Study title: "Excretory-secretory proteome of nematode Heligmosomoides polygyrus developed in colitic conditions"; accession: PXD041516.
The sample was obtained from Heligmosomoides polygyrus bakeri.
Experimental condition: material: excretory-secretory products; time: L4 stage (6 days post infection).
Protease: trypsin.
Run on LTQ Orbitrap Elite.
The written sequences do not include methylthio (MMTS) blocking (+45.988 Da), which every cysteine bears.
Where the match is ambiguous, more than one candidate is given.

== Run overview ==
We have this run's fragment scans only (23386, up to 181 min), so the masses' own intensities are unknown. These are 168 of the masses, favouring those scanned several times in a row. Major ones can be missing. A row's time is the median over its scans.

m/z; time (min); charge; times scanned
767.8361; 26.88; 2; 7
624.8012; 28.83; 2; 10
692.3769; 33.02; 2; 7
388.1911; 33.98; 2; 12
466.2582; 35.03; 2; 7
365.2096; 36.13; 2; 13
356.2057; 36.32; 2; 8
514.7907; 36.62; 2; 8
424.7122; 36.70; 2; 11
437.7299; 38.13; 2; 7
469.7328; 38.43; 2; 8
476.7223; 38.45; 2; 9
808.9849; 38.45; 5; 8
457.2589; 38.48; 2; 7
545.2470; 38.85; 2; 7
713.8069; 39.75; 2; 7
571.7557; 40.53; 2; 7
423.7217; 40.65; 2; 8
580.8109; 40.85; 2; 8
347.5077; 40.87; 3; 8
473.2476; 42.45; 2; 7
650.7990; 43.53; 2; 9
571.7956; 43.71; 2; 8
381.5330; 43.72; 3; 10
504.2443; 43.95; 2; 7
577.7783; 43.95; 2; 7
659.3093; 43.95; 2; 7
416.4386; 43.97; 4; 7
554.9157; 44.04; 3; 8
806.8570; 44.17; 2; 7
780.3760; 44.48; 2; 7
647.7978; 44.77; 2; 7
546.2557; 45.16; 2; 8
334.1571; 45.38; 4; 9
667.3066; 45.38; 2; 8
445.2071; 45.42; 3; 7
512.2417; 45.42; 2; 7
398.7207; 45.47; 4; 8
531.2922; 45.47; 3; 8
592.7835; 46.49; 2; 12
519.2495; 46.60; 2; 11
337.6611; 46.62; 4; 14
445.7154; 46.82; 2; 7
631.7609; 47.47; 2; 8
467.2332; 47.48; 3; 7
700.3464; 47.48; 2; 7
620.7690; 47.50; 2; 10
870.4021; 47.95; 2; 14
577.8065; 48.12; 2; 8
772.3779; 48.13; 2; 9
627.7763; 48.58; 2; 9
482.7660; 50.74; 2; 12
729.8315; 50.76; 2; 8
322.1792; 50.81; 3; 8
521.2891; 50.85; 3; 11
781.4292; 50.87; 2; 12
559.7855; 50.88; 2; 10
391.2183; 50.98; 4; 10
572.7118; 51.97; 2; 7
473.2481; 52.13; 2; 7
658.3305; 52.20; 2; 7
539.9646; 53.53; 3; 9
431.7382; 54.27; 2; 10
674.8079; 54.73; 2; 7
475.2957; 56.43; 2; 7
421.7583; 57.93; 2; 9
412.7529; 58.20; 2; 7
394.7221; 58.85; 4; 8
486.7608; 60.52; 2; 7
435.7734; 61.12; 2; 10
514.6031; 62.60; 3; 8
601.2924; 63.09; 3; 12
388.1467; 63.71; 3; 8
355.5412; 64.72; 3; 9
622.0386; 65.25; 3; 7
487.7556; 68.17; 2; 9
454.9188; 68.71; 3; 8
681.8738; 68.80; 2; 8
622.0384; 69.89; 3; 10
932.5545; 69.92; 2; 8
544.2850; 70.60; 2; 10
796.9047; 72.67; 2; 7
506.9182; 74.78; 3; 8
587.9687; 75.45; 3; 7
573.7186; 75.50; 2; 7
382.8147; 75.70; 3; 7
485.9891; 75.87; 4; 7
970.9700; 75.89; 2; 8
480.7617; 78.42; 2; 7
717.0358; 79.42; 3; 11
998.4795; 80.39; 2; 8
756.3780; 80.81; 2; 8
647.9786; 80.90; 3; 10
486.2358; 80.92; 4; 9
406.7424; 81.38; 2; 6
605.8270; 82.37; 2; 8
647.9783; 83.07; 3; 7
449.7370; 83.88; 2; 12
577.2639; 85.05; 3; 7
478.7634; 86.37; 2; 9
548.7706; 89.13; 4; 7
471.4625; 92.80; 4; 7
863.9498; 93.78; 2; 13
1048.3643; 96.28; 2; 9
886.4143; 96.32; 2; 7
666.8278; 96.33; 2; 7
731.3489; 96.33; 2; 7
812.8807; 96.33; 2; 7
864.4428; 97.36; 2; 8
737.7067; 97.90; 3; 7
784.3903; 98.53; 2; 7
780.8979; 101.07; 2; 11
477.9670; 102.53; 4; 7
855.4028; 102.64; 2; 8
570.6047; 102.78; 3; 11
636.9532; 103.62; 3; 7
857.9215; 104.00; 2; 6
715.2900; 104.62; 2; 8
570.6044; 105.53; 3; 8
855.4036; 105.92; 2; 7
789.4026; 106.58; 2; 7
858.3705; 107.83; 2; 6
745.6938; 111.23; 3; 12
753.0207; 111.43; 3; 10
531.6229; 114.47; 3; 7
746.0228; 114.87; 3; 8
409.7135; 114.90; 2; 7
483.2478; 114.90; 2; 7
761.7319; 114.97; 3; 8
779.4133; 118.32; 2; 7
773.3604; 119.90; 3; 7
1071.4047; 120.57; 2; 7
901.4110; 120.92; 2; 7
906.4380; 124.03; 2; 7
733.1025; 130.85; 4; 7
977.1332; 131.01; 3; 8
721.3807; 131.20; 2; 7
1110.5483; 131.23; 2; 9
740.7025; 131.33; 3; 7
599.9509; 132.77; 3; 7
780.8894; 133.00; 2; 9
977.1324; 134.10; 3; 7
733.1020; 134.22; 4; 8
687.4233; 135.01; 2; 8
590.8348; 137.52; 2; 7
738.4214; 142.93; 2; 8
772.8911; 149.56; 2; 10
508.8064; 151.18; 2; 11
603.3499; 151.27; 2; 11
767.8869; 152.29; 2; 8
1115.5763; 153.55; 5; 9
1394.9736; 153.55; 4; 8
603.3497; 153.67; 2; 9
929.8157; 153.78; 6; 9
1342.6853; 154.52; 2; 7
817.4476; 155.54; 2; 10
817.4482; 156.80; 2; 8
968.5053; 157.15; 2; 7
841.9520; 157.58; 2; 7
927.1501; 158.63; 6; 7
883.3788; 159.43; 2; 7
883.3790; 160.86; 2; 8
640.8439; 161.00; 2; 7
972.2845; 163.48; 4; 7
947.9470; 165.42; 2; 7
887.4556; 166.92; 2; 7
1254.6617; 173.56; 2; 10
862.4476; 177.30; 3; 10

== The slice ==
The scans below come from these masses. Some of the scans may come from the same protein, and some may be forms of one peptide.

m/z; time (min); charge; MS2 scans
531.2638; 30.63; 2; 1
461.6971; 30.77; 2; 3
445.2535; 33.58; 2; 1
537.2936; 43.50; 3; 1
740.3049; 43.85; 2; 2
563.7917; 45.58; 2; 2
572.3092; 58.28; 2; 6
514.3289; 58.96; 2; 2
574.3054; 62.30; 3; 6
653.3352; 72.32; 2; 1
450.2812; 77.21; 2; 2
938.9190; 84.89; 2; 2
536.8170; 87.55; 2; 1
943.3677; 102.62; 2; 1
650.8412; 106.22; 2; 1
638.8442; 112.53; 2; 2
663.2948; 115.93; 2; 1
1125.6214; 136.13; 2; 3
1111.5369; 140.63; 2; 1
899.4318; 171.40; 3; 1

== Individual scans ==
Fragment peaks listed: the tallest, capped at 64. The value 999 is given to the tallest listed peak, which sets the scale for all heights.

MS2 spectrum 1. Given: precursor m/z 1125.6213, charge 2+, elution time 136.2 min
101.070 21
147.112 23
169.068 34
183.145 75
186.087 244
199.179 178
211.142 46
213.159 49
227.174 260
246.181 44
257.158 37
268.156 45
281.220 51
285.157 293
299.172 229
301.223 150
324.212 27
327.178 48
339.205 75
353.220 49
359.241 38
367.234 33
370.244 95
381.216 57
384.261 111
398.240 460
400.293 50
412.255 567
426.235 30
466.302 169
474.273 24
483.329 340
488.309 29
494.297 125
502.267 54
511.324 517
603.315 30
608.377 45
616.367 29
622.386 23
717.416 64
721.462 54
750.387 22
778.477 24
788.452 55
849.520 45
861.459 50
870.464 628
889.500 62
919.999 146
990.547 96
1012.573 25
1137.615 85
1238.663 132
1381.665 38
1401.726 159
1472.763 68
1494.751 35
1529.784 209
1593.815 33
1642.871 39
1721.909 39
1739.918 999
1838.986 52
Annotation:
ion	m/z
imm Q	101.07
y1	147.11
int(GQ)	186.09
a2	199.18
int(PI)	211.14
int(IV)	213.16
b2	227.17
y2	246.18
int(GQV)	285.16
int(IGQ)	299.17
int(PIGA)	339.21
int(VPIG)	367.23
a4	384.26
int(IGQV)	398.24
b4	412.26
a5	483.33
y4	488.31
b5-17	494.30
int(PIGAY)	502.27
b5	511.32
int(PIGAYT)	603.32
b6	608.38
y5	616.37
y6	717.42
b7	721.46
b8	778.48
y7	788.45
b9	849.52
y16-18^2	861.46
y16^2	870.46
y8	889.50
y17^2	920.00
y9	990.55
b10	1012.57
y10	1137.62
y11	1238.66
y12	1401.73
y13	1472.76
y14	1529.78
y15	1642.87
y16-18	1721.91
y16	1739.92
y17	1838.99
Suggested sequence: LIGQVPIGAYTFTTATQEIVK, 0.99

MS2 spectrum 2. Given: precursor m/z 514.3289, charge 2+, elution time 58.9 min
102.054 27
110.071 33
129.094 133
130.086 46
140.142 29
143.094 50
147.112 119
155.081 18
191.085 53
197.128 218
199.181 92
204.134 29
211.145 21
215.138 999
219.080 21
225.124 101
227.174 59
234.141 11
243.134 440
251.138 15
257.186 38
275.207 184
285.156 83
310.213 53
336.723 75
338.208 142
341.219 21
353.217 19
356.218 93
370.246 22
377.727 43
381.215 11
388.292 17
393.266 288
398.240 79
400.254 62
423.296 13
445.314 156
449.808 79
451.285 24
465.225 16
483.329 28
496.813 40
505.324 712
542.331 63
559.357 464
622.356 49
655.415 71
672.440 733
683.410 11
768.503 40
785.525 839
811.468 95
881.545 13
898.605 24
Annotation:
ion	m/z
a1	102.05
y1-17	130.09
y1	147.11
int(II-28)	199.18
a2	215.14
b2-18	225.12
int(II)	227.17
b2	243.13
y2	275.21
int(LNG)	285.16
y6^2	336.72
b3-18	338.21
int(ILN)	341.22
b3	356.22
y3	388.29
y7^2	393.27
int(ILNG)	398.24
y4	445.31
y8^2	449.81
precursor-18^2	505.32
y5-17	542.33
y5	559.36
b6-18	622.36
y6-17	655.42
y6	672.44
y7-17	768.50
y7	785.53
b8	881.55
y8	898.61
Suggested sequence: EIILNGIKK, 0.99

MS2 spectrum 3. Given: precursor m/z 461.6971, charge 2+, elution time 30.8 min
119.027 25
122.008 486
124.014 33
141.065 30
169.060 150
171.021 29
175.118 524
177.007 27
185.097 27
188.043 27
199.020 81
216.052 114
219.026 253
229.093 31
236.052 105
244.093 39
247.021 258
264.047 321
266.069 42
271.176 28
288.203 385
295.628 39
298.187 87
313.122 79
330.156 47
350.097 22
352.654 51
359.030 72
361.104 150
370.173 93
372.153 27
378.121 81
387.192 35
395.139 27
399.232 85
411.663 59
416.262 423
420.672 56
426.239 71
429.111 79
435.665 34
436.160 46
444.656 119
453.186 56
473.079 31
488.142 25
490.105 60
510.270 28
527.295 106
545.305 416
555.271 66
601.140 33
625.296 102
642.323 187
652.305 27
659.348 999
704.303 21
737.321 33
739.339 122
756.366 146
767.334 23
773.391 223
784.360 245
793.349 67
Annotation:
ion	m/z
a1	122.01
y1	175.12
int(NN)	229.09
a2	236.05
int(NE)	244.09
b2-17	247.02
b2	264.05
y2-17	271.18
y2	288.20
a3	350.10
int(NEQ)	372.15
y3-17	399.23
y3	416.26
precursor-17^2	453.19
b4-17	490.11
y4-18	527.30
y4	545.31
y5-17	642.32
y5	659.35
y6-17	756.37
y6	773.39
Suggested sequence: CNNEQLR, 0.99

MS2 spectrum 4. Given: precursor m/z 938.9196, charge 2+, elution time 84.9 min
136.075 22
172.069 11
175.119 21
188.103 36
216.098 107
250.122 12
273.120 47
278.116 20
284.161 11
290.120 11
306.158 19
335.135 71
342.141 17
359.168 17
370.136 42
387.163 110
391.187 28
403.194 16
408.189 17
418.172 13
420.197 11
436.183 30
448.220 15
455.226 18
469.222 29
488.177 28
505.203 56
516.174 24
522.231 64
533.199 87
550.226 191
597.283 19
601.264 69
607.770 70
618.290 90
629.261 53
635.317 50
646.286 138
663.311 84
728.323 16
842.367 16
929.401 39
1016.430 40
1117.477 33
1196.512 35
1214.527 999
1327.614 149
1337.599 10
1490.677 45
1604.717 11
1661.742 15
Annotation:
ion	m/z
imm Y	136.08
y1	175.12
a2	188.10
b2	216.10
b3	273.12
int(NY)	278.12
y2	306.16
int(GNY)	335.14
a4	359.17
b4-17	370.14
b4	387.16
int(TGNY)	436.18
int(GNYL)	448.22
y3	469.22
a5	522.23
b5-17	533.20
b5	550.23
y4	597.28
y10^2	607.77
a6	635.32
b6-17	646.29
b6	663.31
y5	728.32
y6	842.37
y7	929.40
y8	1016.43
y9	1117.48
y10-18	1196.51
y10	1214.53
y11	1327.61
y12	1490.68
y13	1604.72
y14	1661.74
Suggested sequence: NTGNYLPTSSNMQYMR, 0.99

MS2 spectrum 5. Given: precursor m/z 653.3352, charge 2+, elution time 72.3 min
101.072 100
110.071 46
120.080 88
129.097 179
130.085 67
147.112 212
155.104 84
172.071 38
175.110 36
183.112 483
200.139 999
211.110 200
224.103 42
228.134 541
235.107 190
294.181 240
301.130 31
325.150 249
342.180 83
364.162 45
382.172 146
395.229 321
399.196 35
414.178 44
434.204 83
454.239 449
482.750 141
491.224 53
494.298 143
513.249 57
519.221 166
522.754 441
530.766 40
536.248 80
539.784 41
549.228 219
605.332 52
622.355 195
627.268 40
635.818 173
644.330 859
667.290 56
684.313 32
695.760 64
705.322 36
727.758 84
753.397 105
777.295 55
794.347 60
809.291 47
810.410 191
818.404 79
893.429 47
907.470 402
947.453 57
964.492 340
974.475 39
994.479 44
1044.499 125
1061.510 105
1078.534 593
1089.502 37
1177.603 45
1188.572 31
Annotation:
ion	m/z
a1	101.07
imm F	120.08
y1-17	130.09
y1	147.11
int(NG)	172.07
a2	200.14
b2-17	211.11
b2	228.13
y2	294.18
b3-17	325.15
b3	342.18
b4-17	382.17
y3	395.23
b4	399.20
int(PGMQ)	414.18
y8^2	454.24
y9^2	482.75
y4	494.30
int(PGMQV)	513.25
y10-18^2	530.77
b6-17	536.25
y5-17	605.33
y5	622.36
precursor-18^2	644.33
b7-17	667.29
b7	684.31
y6	753.40
y7	810.41
b9-18	893.43
y8	907.47
y9	964.49
b10-18	994.48
y10-17	1061.51
y10	1078.53
y11	1177.60
Suggested sequence: QVNGPGMQVTFK, 0.99

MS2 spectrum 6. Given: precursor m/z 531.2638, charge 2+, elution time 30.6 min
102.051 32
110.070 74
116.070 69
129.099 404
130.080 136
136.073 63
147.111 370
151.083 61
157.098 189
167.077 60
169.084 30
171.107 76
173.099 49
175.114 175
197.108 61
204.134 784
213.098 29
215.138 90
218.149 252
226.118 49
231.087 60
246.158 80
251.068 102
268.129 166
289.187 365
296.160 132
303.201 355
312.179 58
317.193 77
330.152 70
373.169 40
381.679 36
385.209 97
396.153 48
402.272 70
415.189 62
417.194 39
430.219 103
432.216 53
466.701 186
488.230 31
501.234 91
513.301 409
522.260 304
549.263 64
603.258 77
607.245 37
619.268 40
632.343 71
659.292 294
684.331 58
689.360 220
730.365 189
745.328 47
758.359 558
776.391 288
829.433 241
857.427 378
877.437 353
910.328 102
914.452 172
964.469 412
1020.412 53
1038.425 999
Annotation:
ion	m/z
a2	157.10
y2	246.16
b3-18	268.13
y3	317.19
b4	373.17
y4-17	415.19
y9-18^2	430.22
y4	432.22
precursor-18^2	522.26
y6	632.34
y7	689.36
b8	745.33
y8	776.39
y9	877.44
y10	964.47
Suggested sequence: PSTSGVTDAAR, 0.99

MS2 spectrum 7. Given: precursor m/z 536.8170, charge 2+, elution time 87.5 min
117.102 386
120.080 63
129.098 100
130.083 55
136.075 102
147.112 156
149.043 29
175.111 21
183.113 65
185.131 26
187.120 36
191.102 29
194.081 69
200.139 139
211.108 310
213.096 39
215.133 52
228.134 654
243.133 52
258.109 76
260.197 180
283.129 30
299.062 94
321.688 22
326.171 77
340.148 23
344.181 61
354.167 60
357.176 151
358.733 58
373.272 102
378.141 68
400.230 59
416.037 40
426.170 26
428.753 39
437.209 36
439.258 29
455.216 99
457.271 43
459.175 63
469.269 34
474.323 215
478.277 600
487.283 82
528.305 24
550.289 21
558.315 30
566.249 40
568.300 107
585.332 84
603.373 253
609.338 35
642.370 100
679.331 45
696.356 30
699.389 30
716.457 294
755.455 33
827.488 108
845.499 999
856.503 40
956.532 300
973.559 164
Annotation:
ion	m/z
y1	147.11
a2	200.14
b2-17	211.11
b2	228.13
int(EI)	243.13
int(QE)	258.11
y2	260.20
int(IET-18)	326.17
b3-17	340.15
int(IET)	344.18
b3	357.18
y6^2	358.73
y4	474.32
y8-18^2	478.28
y8^2	487.28
precursor-17^2	528.31
y5	603.37
y6	716.46
y7-18	827.49
y7	845.50
y8-17	956.53
y8	973.56
Suggested sequence: VQEIETLLK, 0.99

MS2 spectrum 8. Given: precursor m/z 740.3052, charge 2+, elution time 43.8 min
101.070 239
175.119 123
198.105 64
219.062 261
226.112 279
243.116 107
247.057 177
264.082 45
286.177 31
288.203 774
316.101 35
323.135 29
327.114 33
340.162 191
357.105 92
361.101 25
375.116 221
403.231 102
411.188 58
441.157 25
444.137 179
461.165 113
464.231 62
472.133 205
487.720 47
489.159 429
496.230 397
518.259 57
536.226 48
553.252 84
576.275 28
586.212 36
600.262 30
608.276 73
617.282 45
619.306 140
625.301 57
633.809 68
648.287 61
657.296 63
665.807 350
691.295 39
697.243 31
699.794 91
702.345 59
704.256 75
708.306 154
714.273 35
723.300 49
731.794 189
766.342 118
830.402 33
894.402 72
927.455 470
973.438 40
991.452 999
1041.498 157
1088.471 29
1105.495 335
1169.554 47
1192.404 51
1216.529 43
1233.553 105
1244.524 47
Annotation:
ion	m/z
imm Q	101.07
y1	175.12
a2	219.06
b2	247.06
y2	288.20
int(PQN)	340.16
b3-18	357.11
b3	375.12
y3	403.23
a4	461.17
y8-64^2	464.23
b4-17	472.13
y8-17^2	487.72
b4	489.16
y8^2	496.23
y4	518.26
y9^2	553.25
b5	586.21
y10-18^2	608.28
y10^2	617.28
y5	619.31
y11-64^2	633.81
y11-17^2	657.30
y11^2	665.81
b6-17	697.24
y6-64	702.35
int(PQM[+15.9949]TDD)	704.26
precursor-64^2	708.31
b6	714.27
precursor-17^2	731.79
y6	766.34
y7-64	830.40
y7	894.40
y8-64	927.46
y8-18	973.44
y8	991.45
y9-64	1041.50
y9-17	1088.47
y9	1105.50
y10-64	1169.55
b10	1192.40
y10-17	1216.53
y10	1233.55
Suggested sequence: CPQNPQM[+15.9949]TDDLR, 0.50 or CPQNPQM[+15.9949]TDDIR, 0.50
Mass alone cannot separate the I and L versions.

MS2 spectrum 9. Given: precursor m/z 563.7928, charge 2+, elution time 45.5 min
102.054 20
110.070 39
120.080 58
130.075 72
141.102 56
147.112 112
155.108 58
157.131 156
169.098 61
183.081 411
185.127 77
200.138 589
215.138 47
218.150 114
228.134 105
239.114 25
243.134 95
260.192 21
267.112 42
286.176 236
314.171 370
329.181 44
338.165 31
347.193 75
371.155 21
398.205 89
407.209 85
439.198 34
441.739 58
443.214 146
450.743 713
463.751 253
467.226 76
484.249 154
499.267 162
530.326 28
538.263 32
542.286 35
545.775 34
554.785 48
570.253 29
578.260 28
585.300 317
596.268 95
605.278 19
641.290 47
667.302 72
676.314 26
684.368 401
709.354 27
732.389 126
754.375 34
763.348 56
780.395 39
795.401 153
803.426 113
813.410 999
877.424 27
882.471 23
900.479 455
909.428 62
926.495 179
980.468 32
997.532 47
Annotation:
ion	m/z
a1	102.05
imm H	110.07
y1	147.11
int(AI)	185.13
y2-18	200.14
int(IE-28)	215.14
y2	218.15
int(TH)	239.11
int(IE)	243.13
a3	286.18
b3	314.17
y3-18	329.18
y3	347.19
y7-18^2	398.21
y7^2	407.21
b4	443.21
y8^2	463.75
y4-17	467.23
y4	484.25
y9^2	499.27
b5	542.29
precursor-18^2	554.79
y5	585.30
y6	684.37
b7	780.40
y7-18	795.40
y7	813.41
b8	909.43
y8	926.50
b9	980.47
y9	997.53
Suggested sequence: [+42.0106]-SAIEVTHEAK, 0.99

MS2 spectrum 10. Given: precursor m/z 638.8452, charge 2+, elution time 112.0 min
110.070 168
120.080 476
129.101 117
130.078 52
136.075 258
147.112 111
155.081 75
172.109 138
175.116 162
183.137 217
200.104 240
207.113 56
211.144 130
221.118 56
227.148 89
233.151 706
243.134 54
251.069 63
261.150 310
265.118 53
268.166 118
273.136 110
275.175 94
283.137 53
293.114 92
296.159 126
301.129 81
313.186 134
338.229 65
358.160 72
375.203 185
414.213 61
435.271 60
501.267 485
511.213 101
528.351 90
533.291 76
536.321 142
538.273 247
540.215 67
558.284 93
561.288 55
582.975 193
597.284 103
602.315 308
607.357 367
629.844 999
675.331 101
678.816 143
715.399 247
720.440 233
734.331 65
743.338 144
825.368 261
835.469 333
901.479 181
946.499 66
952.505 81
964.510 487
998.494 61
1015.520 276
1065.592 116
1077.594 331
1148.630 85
Annotation:
ion	m/z
imm F	120.08
a2	172.11
b2	200.10
b3-17	296.16
b3	313.19
int(IED)	358.16
y3	435.27
y4	536.32
y5	607.36
precursor-18^2	629.84
y6	720.44
y7	835.47
y8-18	946.50
y8	964.51
y9	1077.59
y10	1148.63
Suggested sequence: QAIEDIATFIR, 0.99

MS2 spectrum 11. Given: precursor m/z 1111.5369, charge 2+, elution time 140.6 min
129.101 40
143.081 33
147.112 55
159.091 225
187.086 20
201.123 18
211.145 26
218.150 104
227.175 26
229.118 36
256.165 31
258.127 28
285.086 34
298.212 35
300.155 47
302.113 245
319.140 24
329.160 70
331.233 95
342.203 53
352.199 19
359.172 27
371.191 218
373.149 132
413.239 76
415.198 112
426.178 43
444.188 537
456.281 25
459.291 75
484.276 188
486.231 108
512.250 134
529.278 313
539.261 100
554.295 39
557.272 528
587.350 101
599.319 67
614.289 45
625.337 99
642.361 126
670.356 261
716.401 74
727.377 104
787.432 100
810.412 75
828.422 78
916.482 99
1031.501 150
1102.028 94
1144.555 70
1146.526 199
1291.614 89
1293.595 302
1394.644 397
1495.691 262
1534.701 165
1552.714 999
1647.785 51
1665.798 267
Annotation: -
Suggested sequence: no peptide assigned

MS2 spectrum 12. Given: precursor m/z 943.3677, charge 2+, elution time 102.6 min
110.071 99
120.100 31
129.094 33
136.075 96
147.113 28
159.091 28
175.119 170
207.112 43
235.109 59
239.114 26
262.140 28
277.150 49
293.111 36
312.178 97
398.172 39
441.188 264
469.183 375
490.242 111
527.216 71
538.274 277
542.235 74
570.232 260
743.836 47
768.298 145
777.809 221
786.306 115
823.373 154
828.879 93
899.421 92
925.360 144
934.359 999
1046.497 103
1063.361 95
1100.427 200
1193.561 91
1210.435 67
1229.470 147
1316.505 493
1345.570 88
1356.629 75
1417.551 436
Annotation:
ion	m/z
imm H	110.07
imm Y	136.08
imm W	159.09
y1	175.12
int(HT)	239.11
a4	441.19
b4	469.18
y3	490.24
a5	542.24
b5	570.23
b7-18	768.30
y12^2	777.81
b7	786.31
y6	823.37
precursor-18^2	934.36
b9	1063.36
y8	1100.43
b10	1210.44
y9	1229.47
y10	1316.51
y11	1417.55
Suggested sequence: [-17.0265]-QGYHTSECQFGEWER, 0.99

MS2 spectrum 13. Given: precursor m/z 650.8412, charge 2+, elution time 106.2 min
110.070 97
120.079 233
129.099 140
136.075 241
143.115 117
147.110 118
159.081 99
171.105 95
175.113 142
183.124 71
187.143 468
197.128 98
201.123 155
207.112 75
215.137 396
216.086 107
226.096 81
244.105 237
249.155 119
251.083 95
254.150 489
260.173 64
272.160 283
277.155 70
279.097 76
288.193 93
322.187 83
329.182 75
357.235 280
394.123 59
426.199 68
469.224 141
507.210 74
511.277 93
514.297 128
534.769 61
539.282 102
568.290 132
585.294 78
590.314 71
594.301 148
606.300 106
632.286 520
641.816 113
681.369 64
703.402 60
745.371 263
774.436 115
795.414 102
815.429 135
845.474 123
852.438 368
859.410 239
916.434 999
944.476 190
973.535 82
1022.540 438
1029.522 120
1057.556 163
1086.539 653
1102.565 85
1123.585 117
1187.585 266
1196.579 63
Annotation:
ion	m/z
imm F	120.08
imm Y	136.08
a2	187.14
b2-18	197.13
b2	215.14
b3-18	254.15
b3	272.16
int(LY)	277.16
y2	322.19
int(TGLG)	329.18
y3	469.22
b6-17	539.28
y4-64	568.29
y10-18^2	585.29
y10^2	594.30
y4	632.29
y5-64	681.37
y5	745.37
y6-64	795.41
b8-17	815.43
y7-64	852.44
y6	859.41
y7	916.43
y9-64	1022.54
y8	1029.52
y9	1086.54
y10-64	1123.59
y10	1187.59
Suggested sequence: ITGLGNLYM[+15.9949]FR, 0.99

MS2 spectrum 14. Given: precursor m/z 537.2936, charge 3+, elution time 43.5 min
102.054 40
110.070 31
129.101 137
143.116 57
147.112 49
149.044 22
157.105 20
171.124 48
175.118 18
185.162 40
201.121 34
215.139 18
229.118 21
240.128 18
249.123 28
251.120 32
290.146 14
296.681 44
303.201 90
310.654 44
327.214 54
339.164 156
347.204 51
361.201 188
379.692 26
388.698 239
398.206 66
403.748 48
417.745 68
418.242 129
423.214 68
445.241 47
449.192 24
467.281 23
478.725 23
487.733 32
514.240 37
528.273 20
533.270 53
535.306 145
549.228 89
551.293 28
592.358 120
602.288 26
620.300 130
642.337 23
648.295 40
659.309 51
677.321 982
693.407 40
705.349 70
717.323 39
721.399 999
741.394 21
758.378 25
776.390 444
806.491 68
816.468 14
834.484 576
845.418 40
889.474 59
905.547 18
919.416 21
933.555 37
Annotation:
ion	m/z
imm E	102.05
y1-18	129.10
a2	143.12
y1	147.11
b6^2	296.68
y5^2	310.65
b3	327.21
y6^2	339.16
b7^2	361.20
y7-18^2	379.69
y7^2	388.70
b8^2	417.75
y3	418.24
y8^2	445.24
b9^2	467.28
y4	533.27
b6	592.36
y5-18	602.29
y5	620.30
y12^2	642.34
y6-18	659.31
y6	677.32
a7	693.41
b7	721.40
y7-18	758.38
y7	776.39
a8	806.49
b8-18	816.47
b8	834.48
y8	889.47
b9	933.56
Suggested sequence: AVRPPAEIVGSDDRK, 0.99

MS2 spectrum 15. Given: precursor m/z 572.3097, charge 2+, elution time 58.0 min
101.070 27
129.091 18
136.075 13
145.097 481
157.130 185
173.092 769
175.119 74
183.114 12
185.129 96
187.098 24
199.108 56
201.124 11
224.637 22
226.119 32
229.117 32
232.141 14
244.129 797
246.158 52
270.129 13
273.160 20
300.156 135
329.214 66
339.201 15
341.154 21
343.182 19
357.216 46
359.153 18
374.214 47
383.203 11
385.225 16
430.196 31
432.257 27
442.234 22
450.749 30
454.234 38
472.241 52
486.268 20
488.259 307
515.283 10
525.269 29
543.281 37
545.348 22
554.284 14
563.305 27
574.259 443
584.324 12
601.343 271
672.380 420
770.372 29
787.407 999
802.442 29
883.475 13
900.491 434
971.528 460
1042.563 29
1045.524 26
Annotation:
ion	m/z
imm Q	101.07
a2	145.10
b2	173.09
y1	175.12
int(AL)	185.13
int(LD-28)	201.12
b3-18	226.12
int(LD)	229.12
b3	244.13
y2	246.16
int(ALD)	300.16
b4-18	339.20
b4	357.22
y3	374.21
y8-17^2	442.23
y8^2	450.75
b5-18	454.23
b5	472.24
y9^2	486.27
y4	488.26
a6	515.28
b6-18	525.27
b6	543.28
precursor-18^2	563.31
y5	601.34
y6	672.38
y7-17	770.37
y7	787.41
y8	900.49
y9	971.53
y10	1042.56
Suggested sequence: TAALDAINQAR, 0.99

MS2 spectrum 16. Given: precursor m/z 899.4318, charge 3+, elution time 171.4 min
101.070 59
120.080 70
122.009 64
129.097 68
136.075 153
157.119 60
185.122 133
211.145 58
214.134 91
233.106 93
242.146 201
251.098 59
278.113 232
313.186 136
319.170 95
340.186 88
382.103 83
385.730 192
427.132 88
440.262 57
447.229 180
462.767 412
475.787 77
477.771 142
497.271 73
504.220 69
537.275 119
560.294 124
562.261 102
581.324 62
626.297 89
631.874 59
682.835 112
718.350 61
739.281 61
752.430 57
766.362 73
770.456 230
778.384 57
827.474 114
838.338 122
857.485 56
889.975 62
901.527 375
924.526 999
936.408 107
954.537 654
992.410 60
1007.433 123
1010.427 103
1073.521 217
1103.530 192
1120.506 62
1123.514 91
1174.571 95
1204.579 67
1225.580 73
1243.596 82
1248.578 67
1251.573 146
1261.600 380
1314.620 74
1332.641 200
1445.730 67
Annotation:
ion	m/z
imm Q	101.07
imm Y	136.08
int(PL)	211.15
int(AIQ)	313.19
y3	319.17
int(PLE)	340.19
y7^2	385.73
y4	447.23
y9^2	462.77
b6	739.28
y7	770.46
y15-18^2	778.38
y8	827.47
b7	838.34
y9	924.53
b9-18	992.41
b9	1010.43
y10	1073.52
b10	1123.51
y11	1174.57
y12-18	1243.60
b11	1251.57
y12	1261.60
y13-18	1314.62
y13	1332.64
y14	1445.73
Suggested sequence: YSCPLEVTAIQIASTCPGPLIQSGR, 0.99

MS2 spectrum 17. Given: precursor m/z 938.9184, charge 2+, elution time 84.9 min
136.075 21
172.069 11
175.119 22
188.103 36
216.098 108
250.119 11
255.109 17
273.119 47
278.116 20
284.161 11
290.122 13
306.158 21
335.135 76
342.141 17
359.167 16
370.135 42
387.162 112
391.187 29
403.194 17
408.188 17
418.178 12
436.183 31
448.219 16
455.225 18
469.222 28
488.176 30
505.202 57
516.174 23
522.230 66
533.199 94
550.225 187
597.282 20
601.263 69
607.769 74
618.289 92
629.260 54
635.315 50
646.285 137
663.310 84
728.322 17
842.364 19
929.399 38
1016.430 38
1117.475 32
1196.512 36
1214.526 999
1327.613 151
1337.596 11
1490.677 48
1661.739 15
The same precursor as scan 4 and at about the same time. Recurring here: that scan's y7, y8, y9, y10, y10^2, y11, y12 and y14.
Annotation:
ion	m/z
imm Y	136.08
y1	175.12
a2	188.10
b2	216.10
int(NY-28)	250.12
b3-18	255.11
b3	273.12
int(NY)	278.12
y2	306.16
int(GNY)	335.14
a4	359.17
b4-17	370.14
b4	387.16
int(TGNY)	436.18
int(GNYL)	448.22
y3	469.22
a5	522.23
b5-17	533.20
b5	550.23
y4	597.28
y10^2	607.77
a6	635.32
b6-17	646.29
b6	663.31
y5	728.32
y6	842.36
y7	929.40
y8	1016.43
y9	1117.48
y10-18	1196.51
y10	1214.53
y11	1327.61
y12	1490.68
y14	1661.74
Suggested sequence: NTGNYLPTSSNMQYMR, 0.99

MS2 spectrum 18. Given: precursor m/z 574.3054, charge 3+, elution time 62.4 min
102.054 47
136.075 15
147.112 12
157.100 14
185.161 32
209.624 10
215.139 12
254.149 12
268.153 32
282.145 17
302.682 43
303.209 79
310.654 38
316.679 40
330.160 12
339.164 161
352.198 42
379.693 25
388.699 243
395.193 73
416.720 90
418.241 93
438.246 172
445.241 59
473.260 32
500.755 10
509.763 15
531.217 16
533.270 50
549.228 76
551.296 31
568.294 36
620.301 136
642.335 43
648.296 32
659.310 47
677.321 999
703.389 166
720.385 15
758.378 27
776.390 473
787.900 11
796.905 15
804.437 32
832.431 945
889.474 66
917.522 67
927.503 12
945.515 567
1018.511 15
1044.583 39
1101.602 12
Against scan 14, the neutral mass is about 111.04 Da heavier. Shared peaks include that scan's y5^2, y6, y6^2, y7, y7^2, y8, y8^2 and y12^2. Moved by the same mass, divided by the ion's charge: that scan's b3 to 438.25 (b4 here), b6 to 703.39 (b7 here), b6^2 to 352.20 (b7^2 here), b7 to 832.43 (b8 here), b7^2 to 416.72 (b8^2 here).
Annotation:
ion	m/z
imm E	102.05
y1	147.11
y3^2	209.62
a3	254.15
b5^2	268.15
b3	282.15
y5^2	310.65
b6^2	316.68
y6-18^2	330.16
y6^2	339.16
b7^2	352.20
y7-18^2	379.69
y7^2	388.70
int(PPAE)	395.19
b8^2	416.72
y3	418.24
b4	438.25
y8^2	445.24
b9^2	473.26
y9-18^2	500.76
y9^2	509.76
y4	533.27
y5	620.30
y12^2	642.34
y6-18	659.31
y6	677.32
b7	703.39
y13^2	720.39
y7-18	758.38
y7	776.39
b15^2	787.90
a8	804.44
b8	832.43
y8	889.47
a9	917.52
b9-18	927.50
b9	945.52
y9	1018.51
b10	1044.58
b11	1101.60
Suggested sequence: [-17.0265]-QAVRPPAEIVGSDDRK, 0.99

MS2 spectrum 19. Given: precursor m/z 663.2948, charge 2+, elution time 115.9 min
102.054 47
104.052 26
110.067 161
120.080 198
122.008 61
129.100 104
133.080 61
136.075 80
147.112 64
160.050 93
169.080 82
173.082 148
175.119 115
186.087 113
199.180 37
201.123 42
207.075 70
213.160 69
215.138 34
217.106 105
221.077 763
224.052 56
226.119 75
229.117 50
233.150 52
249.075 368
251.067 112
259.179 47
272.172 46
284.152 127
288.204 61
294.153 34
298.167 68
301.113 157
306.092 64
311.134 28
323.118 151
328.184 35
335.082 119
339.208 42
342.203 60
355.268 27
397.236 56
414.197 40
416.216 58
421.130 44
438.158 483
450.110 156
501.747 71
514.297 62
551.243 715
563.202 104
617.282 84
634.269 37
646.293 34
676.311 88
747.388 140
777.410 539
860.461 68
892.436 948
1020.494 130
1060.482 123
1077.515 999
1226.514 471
Annotation:
ion	m/z
y1	175.12
int(GQ)	186.09
int(DL-28)	201.12
a2	221.08
int(DL)	229.12
b2	249.08
int(GQD)	301.11
b3	306.09
int(CGQ)	335.08
int(DLL)	342.20
int(GQDL)	414.20
y3-17	421.13
y3	438.16
int(CGQD)	450.11
y8-18^2	501.75
y4	551.24
y6	777.41
y7	892.44
y8	1020.49
y9-17	1060.48
y9	1077.52
y10	1226.51
Suggested sequence: VCGQDLLINCR, 0.99

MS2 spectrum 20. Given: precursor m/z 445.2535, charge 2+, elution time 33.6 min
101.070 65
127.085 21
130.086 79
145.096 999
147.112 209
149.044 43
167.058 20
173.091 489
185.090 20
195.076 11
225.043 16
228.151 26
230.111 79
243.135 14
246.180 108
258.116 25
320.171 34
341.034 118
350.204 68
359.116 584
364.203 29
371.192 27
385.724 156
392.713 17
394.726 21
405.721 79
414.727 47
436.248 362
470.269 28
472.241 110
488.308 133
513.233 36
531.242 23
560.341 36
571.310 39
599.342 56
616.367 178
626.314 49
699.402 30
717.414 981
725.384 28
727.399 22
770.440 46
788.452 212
Compared with scan 1, the neutral mass is about 1360.74 Da lighter. The peaks in common include that scan's y1, y2, y4, y5, y6 and y7.
Annotation:
ion	m/z
imm Q	101.07
y1-17	130.09
a2	145.10
y1	147.11
b2	173.09
int(TQ)	230.11
int(EI)	243.14
y2	246.18
y6-18^2	350.20
int(QEI)	371.19
y7-18^2	385.72
y7^2	394.73
precursor-18^2	436.25
int(TQEI)	472.24
y4	488.31
b5-18	513.23
b5	531.24
y5-17	599.34
y5	616.37
b6-18	626.31
y6-18	699.40
y6	717.41
b7-18	725.38
y7-18	770.44
y7	788.45
Suggested sequence: TATQEIVK, 0.99

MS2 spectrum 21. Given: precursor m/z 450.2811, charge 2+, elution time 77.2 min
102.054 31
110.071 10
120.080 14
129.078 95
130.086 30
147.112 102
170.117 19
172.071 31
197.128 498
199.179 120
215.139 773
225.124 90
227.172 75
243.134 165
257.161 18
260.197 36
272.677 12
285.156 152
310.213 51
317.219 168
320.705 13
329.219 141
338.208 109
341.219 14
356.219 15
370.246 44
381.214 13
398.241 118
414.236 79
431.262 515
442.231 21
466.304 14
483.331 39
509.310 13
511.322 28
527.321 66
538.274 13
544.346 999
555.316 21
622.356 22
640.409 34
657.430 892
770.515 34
Against scan 2, the neutral mass is about 128.10 Da lighter. Shared peaks include that scan's b2, b3 and y1. Shifted by that mass, divided by the ion's charge: that scan's y3 to 260.20 (y2 here), y4 to 317.22 (y3 here), y5 to 431.26 (y4 here), y6 to 544.35 (y5 here), y6^2 to 272.68 (y5^2 here).
Annotation:
ion	m/z
a1	102.05
y1-17	130.09
y1	147.11
int(NG)	172.07
a2	215.14
b2-18	225.12
b2	243.13
y2	260.20
y5^2	272.68
int(LNG)	285.16
y3	317.22
y6-17^2	320.71
y6^2	329.22
b3-18	338.21
int(ILN)	341.22
b3	356.22
int(ILNG)	398.24
y4-17	414.24
y4	431.26
y5-17	527.32
y5	544.35
b6-18	622.36
y6-17	640.41
y6	657.43
y7	770.52
Suggested sequence: EIILNGIK, 0.99

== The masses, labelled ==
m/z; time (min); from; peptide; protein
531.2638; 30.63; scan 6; PSTSGVTDAAR; Venom allergen/ancylostoma secreted protein-like 1 isoform 2 (G4XWW4)
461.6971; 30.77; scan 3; CNNEQLR; Ground-like domain-containing protein (A0A3P8CQW0)
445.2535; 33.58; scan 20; TATQEIVK; Venom allergen/ancylostoma secreted protein-like 1 isoform 2 (G4XWW4)
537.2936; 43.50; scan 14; AVRPPAEIVGSDDRK; Ground-like domain-containing protein (A0A3P8CQW0)
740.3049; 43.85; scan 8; CPQNPQM[+15.9949]TDDLR (I or L uncertain); Venom allergen/ancylostoma secreted protein-like 1 isoform 2 (G4XWW4)
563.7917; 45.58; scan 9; [+42.0106]-SAIEVTHEAK; SHSP domain-containing protein (A0A183G281)
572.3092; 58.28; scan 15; TAALDAINQAR; Venom allergen/ancylostoma secreted protein-like 1 isoform 2 (G4XWW4)
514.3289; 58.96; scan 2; EIILNGIKK; Ground-like domain-containing protein (A0A3P8CQW0)
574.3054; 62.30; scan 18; [-17.0265]-QAVRPPAEIVGSDDRK; Ground-like domain-containing protein (A0A3P8CQW0)
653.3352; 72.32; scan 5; QVNGPGMQVTFK; Venom allergen/ancylostoma secreted protein-like 1 isoform 2 (G4XWW4)
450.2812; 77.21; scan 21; EIILNGIK; Ground-like domain-containing protein (A0A3P8CQW0)
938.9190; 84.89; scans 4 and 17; NTGNYLPTSSNMQYMR; Venom allergen/ancylostoma secreted protein-like 1 isoform 2 (G4XWW4)
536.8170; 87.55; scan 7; VQEIETLLK; Endonuclease/exonuclease/phosphatase family protein (A0A183FQ25)
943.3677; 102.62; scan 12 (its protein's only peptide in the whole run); [-17.0265]-QGYHTSECQFGEWER; Sushi domain-containing protein (A0A183FTC0) (rests on one peptide)
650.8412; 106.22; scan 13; ITGLGNLYM[+15.9949]FR; Endonuclease/exonuclease/phosphatase family protein (A0A183FQ25)
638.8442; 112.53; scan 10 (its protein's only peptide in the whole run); QAIEDIATFIR; Serine protease K12H4.7 (A0A3P8CTT8) (rests on one peptide)
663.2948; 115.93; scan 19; VCGQDLLINCR; SHSP domain-containing protein (A0A183G281)
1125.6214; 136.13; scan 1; LIGQVPIGAYTFTTATQEIVK; Venom allergen/ancylostoma secreted protein-like 1 isoform 2 (G4XWW4)
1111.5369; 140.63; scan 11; unlabelled; -
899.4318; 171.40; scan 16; YSCPLEVTAIQIASTCPGPLIQSGR; Venom allergen/ancylostoma secreted protein-like 1 isoform 2 (G4XWW4)

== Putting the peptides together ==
- Scans 1, 4, 5, 6, 8, 15, 16, 17 and 20: 8 peptides of Venom allergen/ancylostoma secreted protein-like 1 isoform 2 (G4XWW4). These scans cover residues 22-43, 283-294, 316-377 and 385-396 of its 472 residues.
- Scans 2, 3, 14, 18 and 21: 5 peptides of Ground-like domain-containing protein (HPBE_LOCUS11975, A0A3P8CQW0). These scans cover residues 63-94 of its 149 residues.
- Scans 7 and 13: 2 peptides of Endonuclease/exonuclease/phosphatase family protein (HPBE_LOCUS9796, A0A183FQ25). These scans cover residues 95-105 and 216-224 of its 410 residues.
- Scans 9 and 19: 2 peptides of SHSP domain-containing protein (HPBE_LOCUS15379, A0A183G281). These scans cover residues 2-11 and 51-61 of its 112 residues.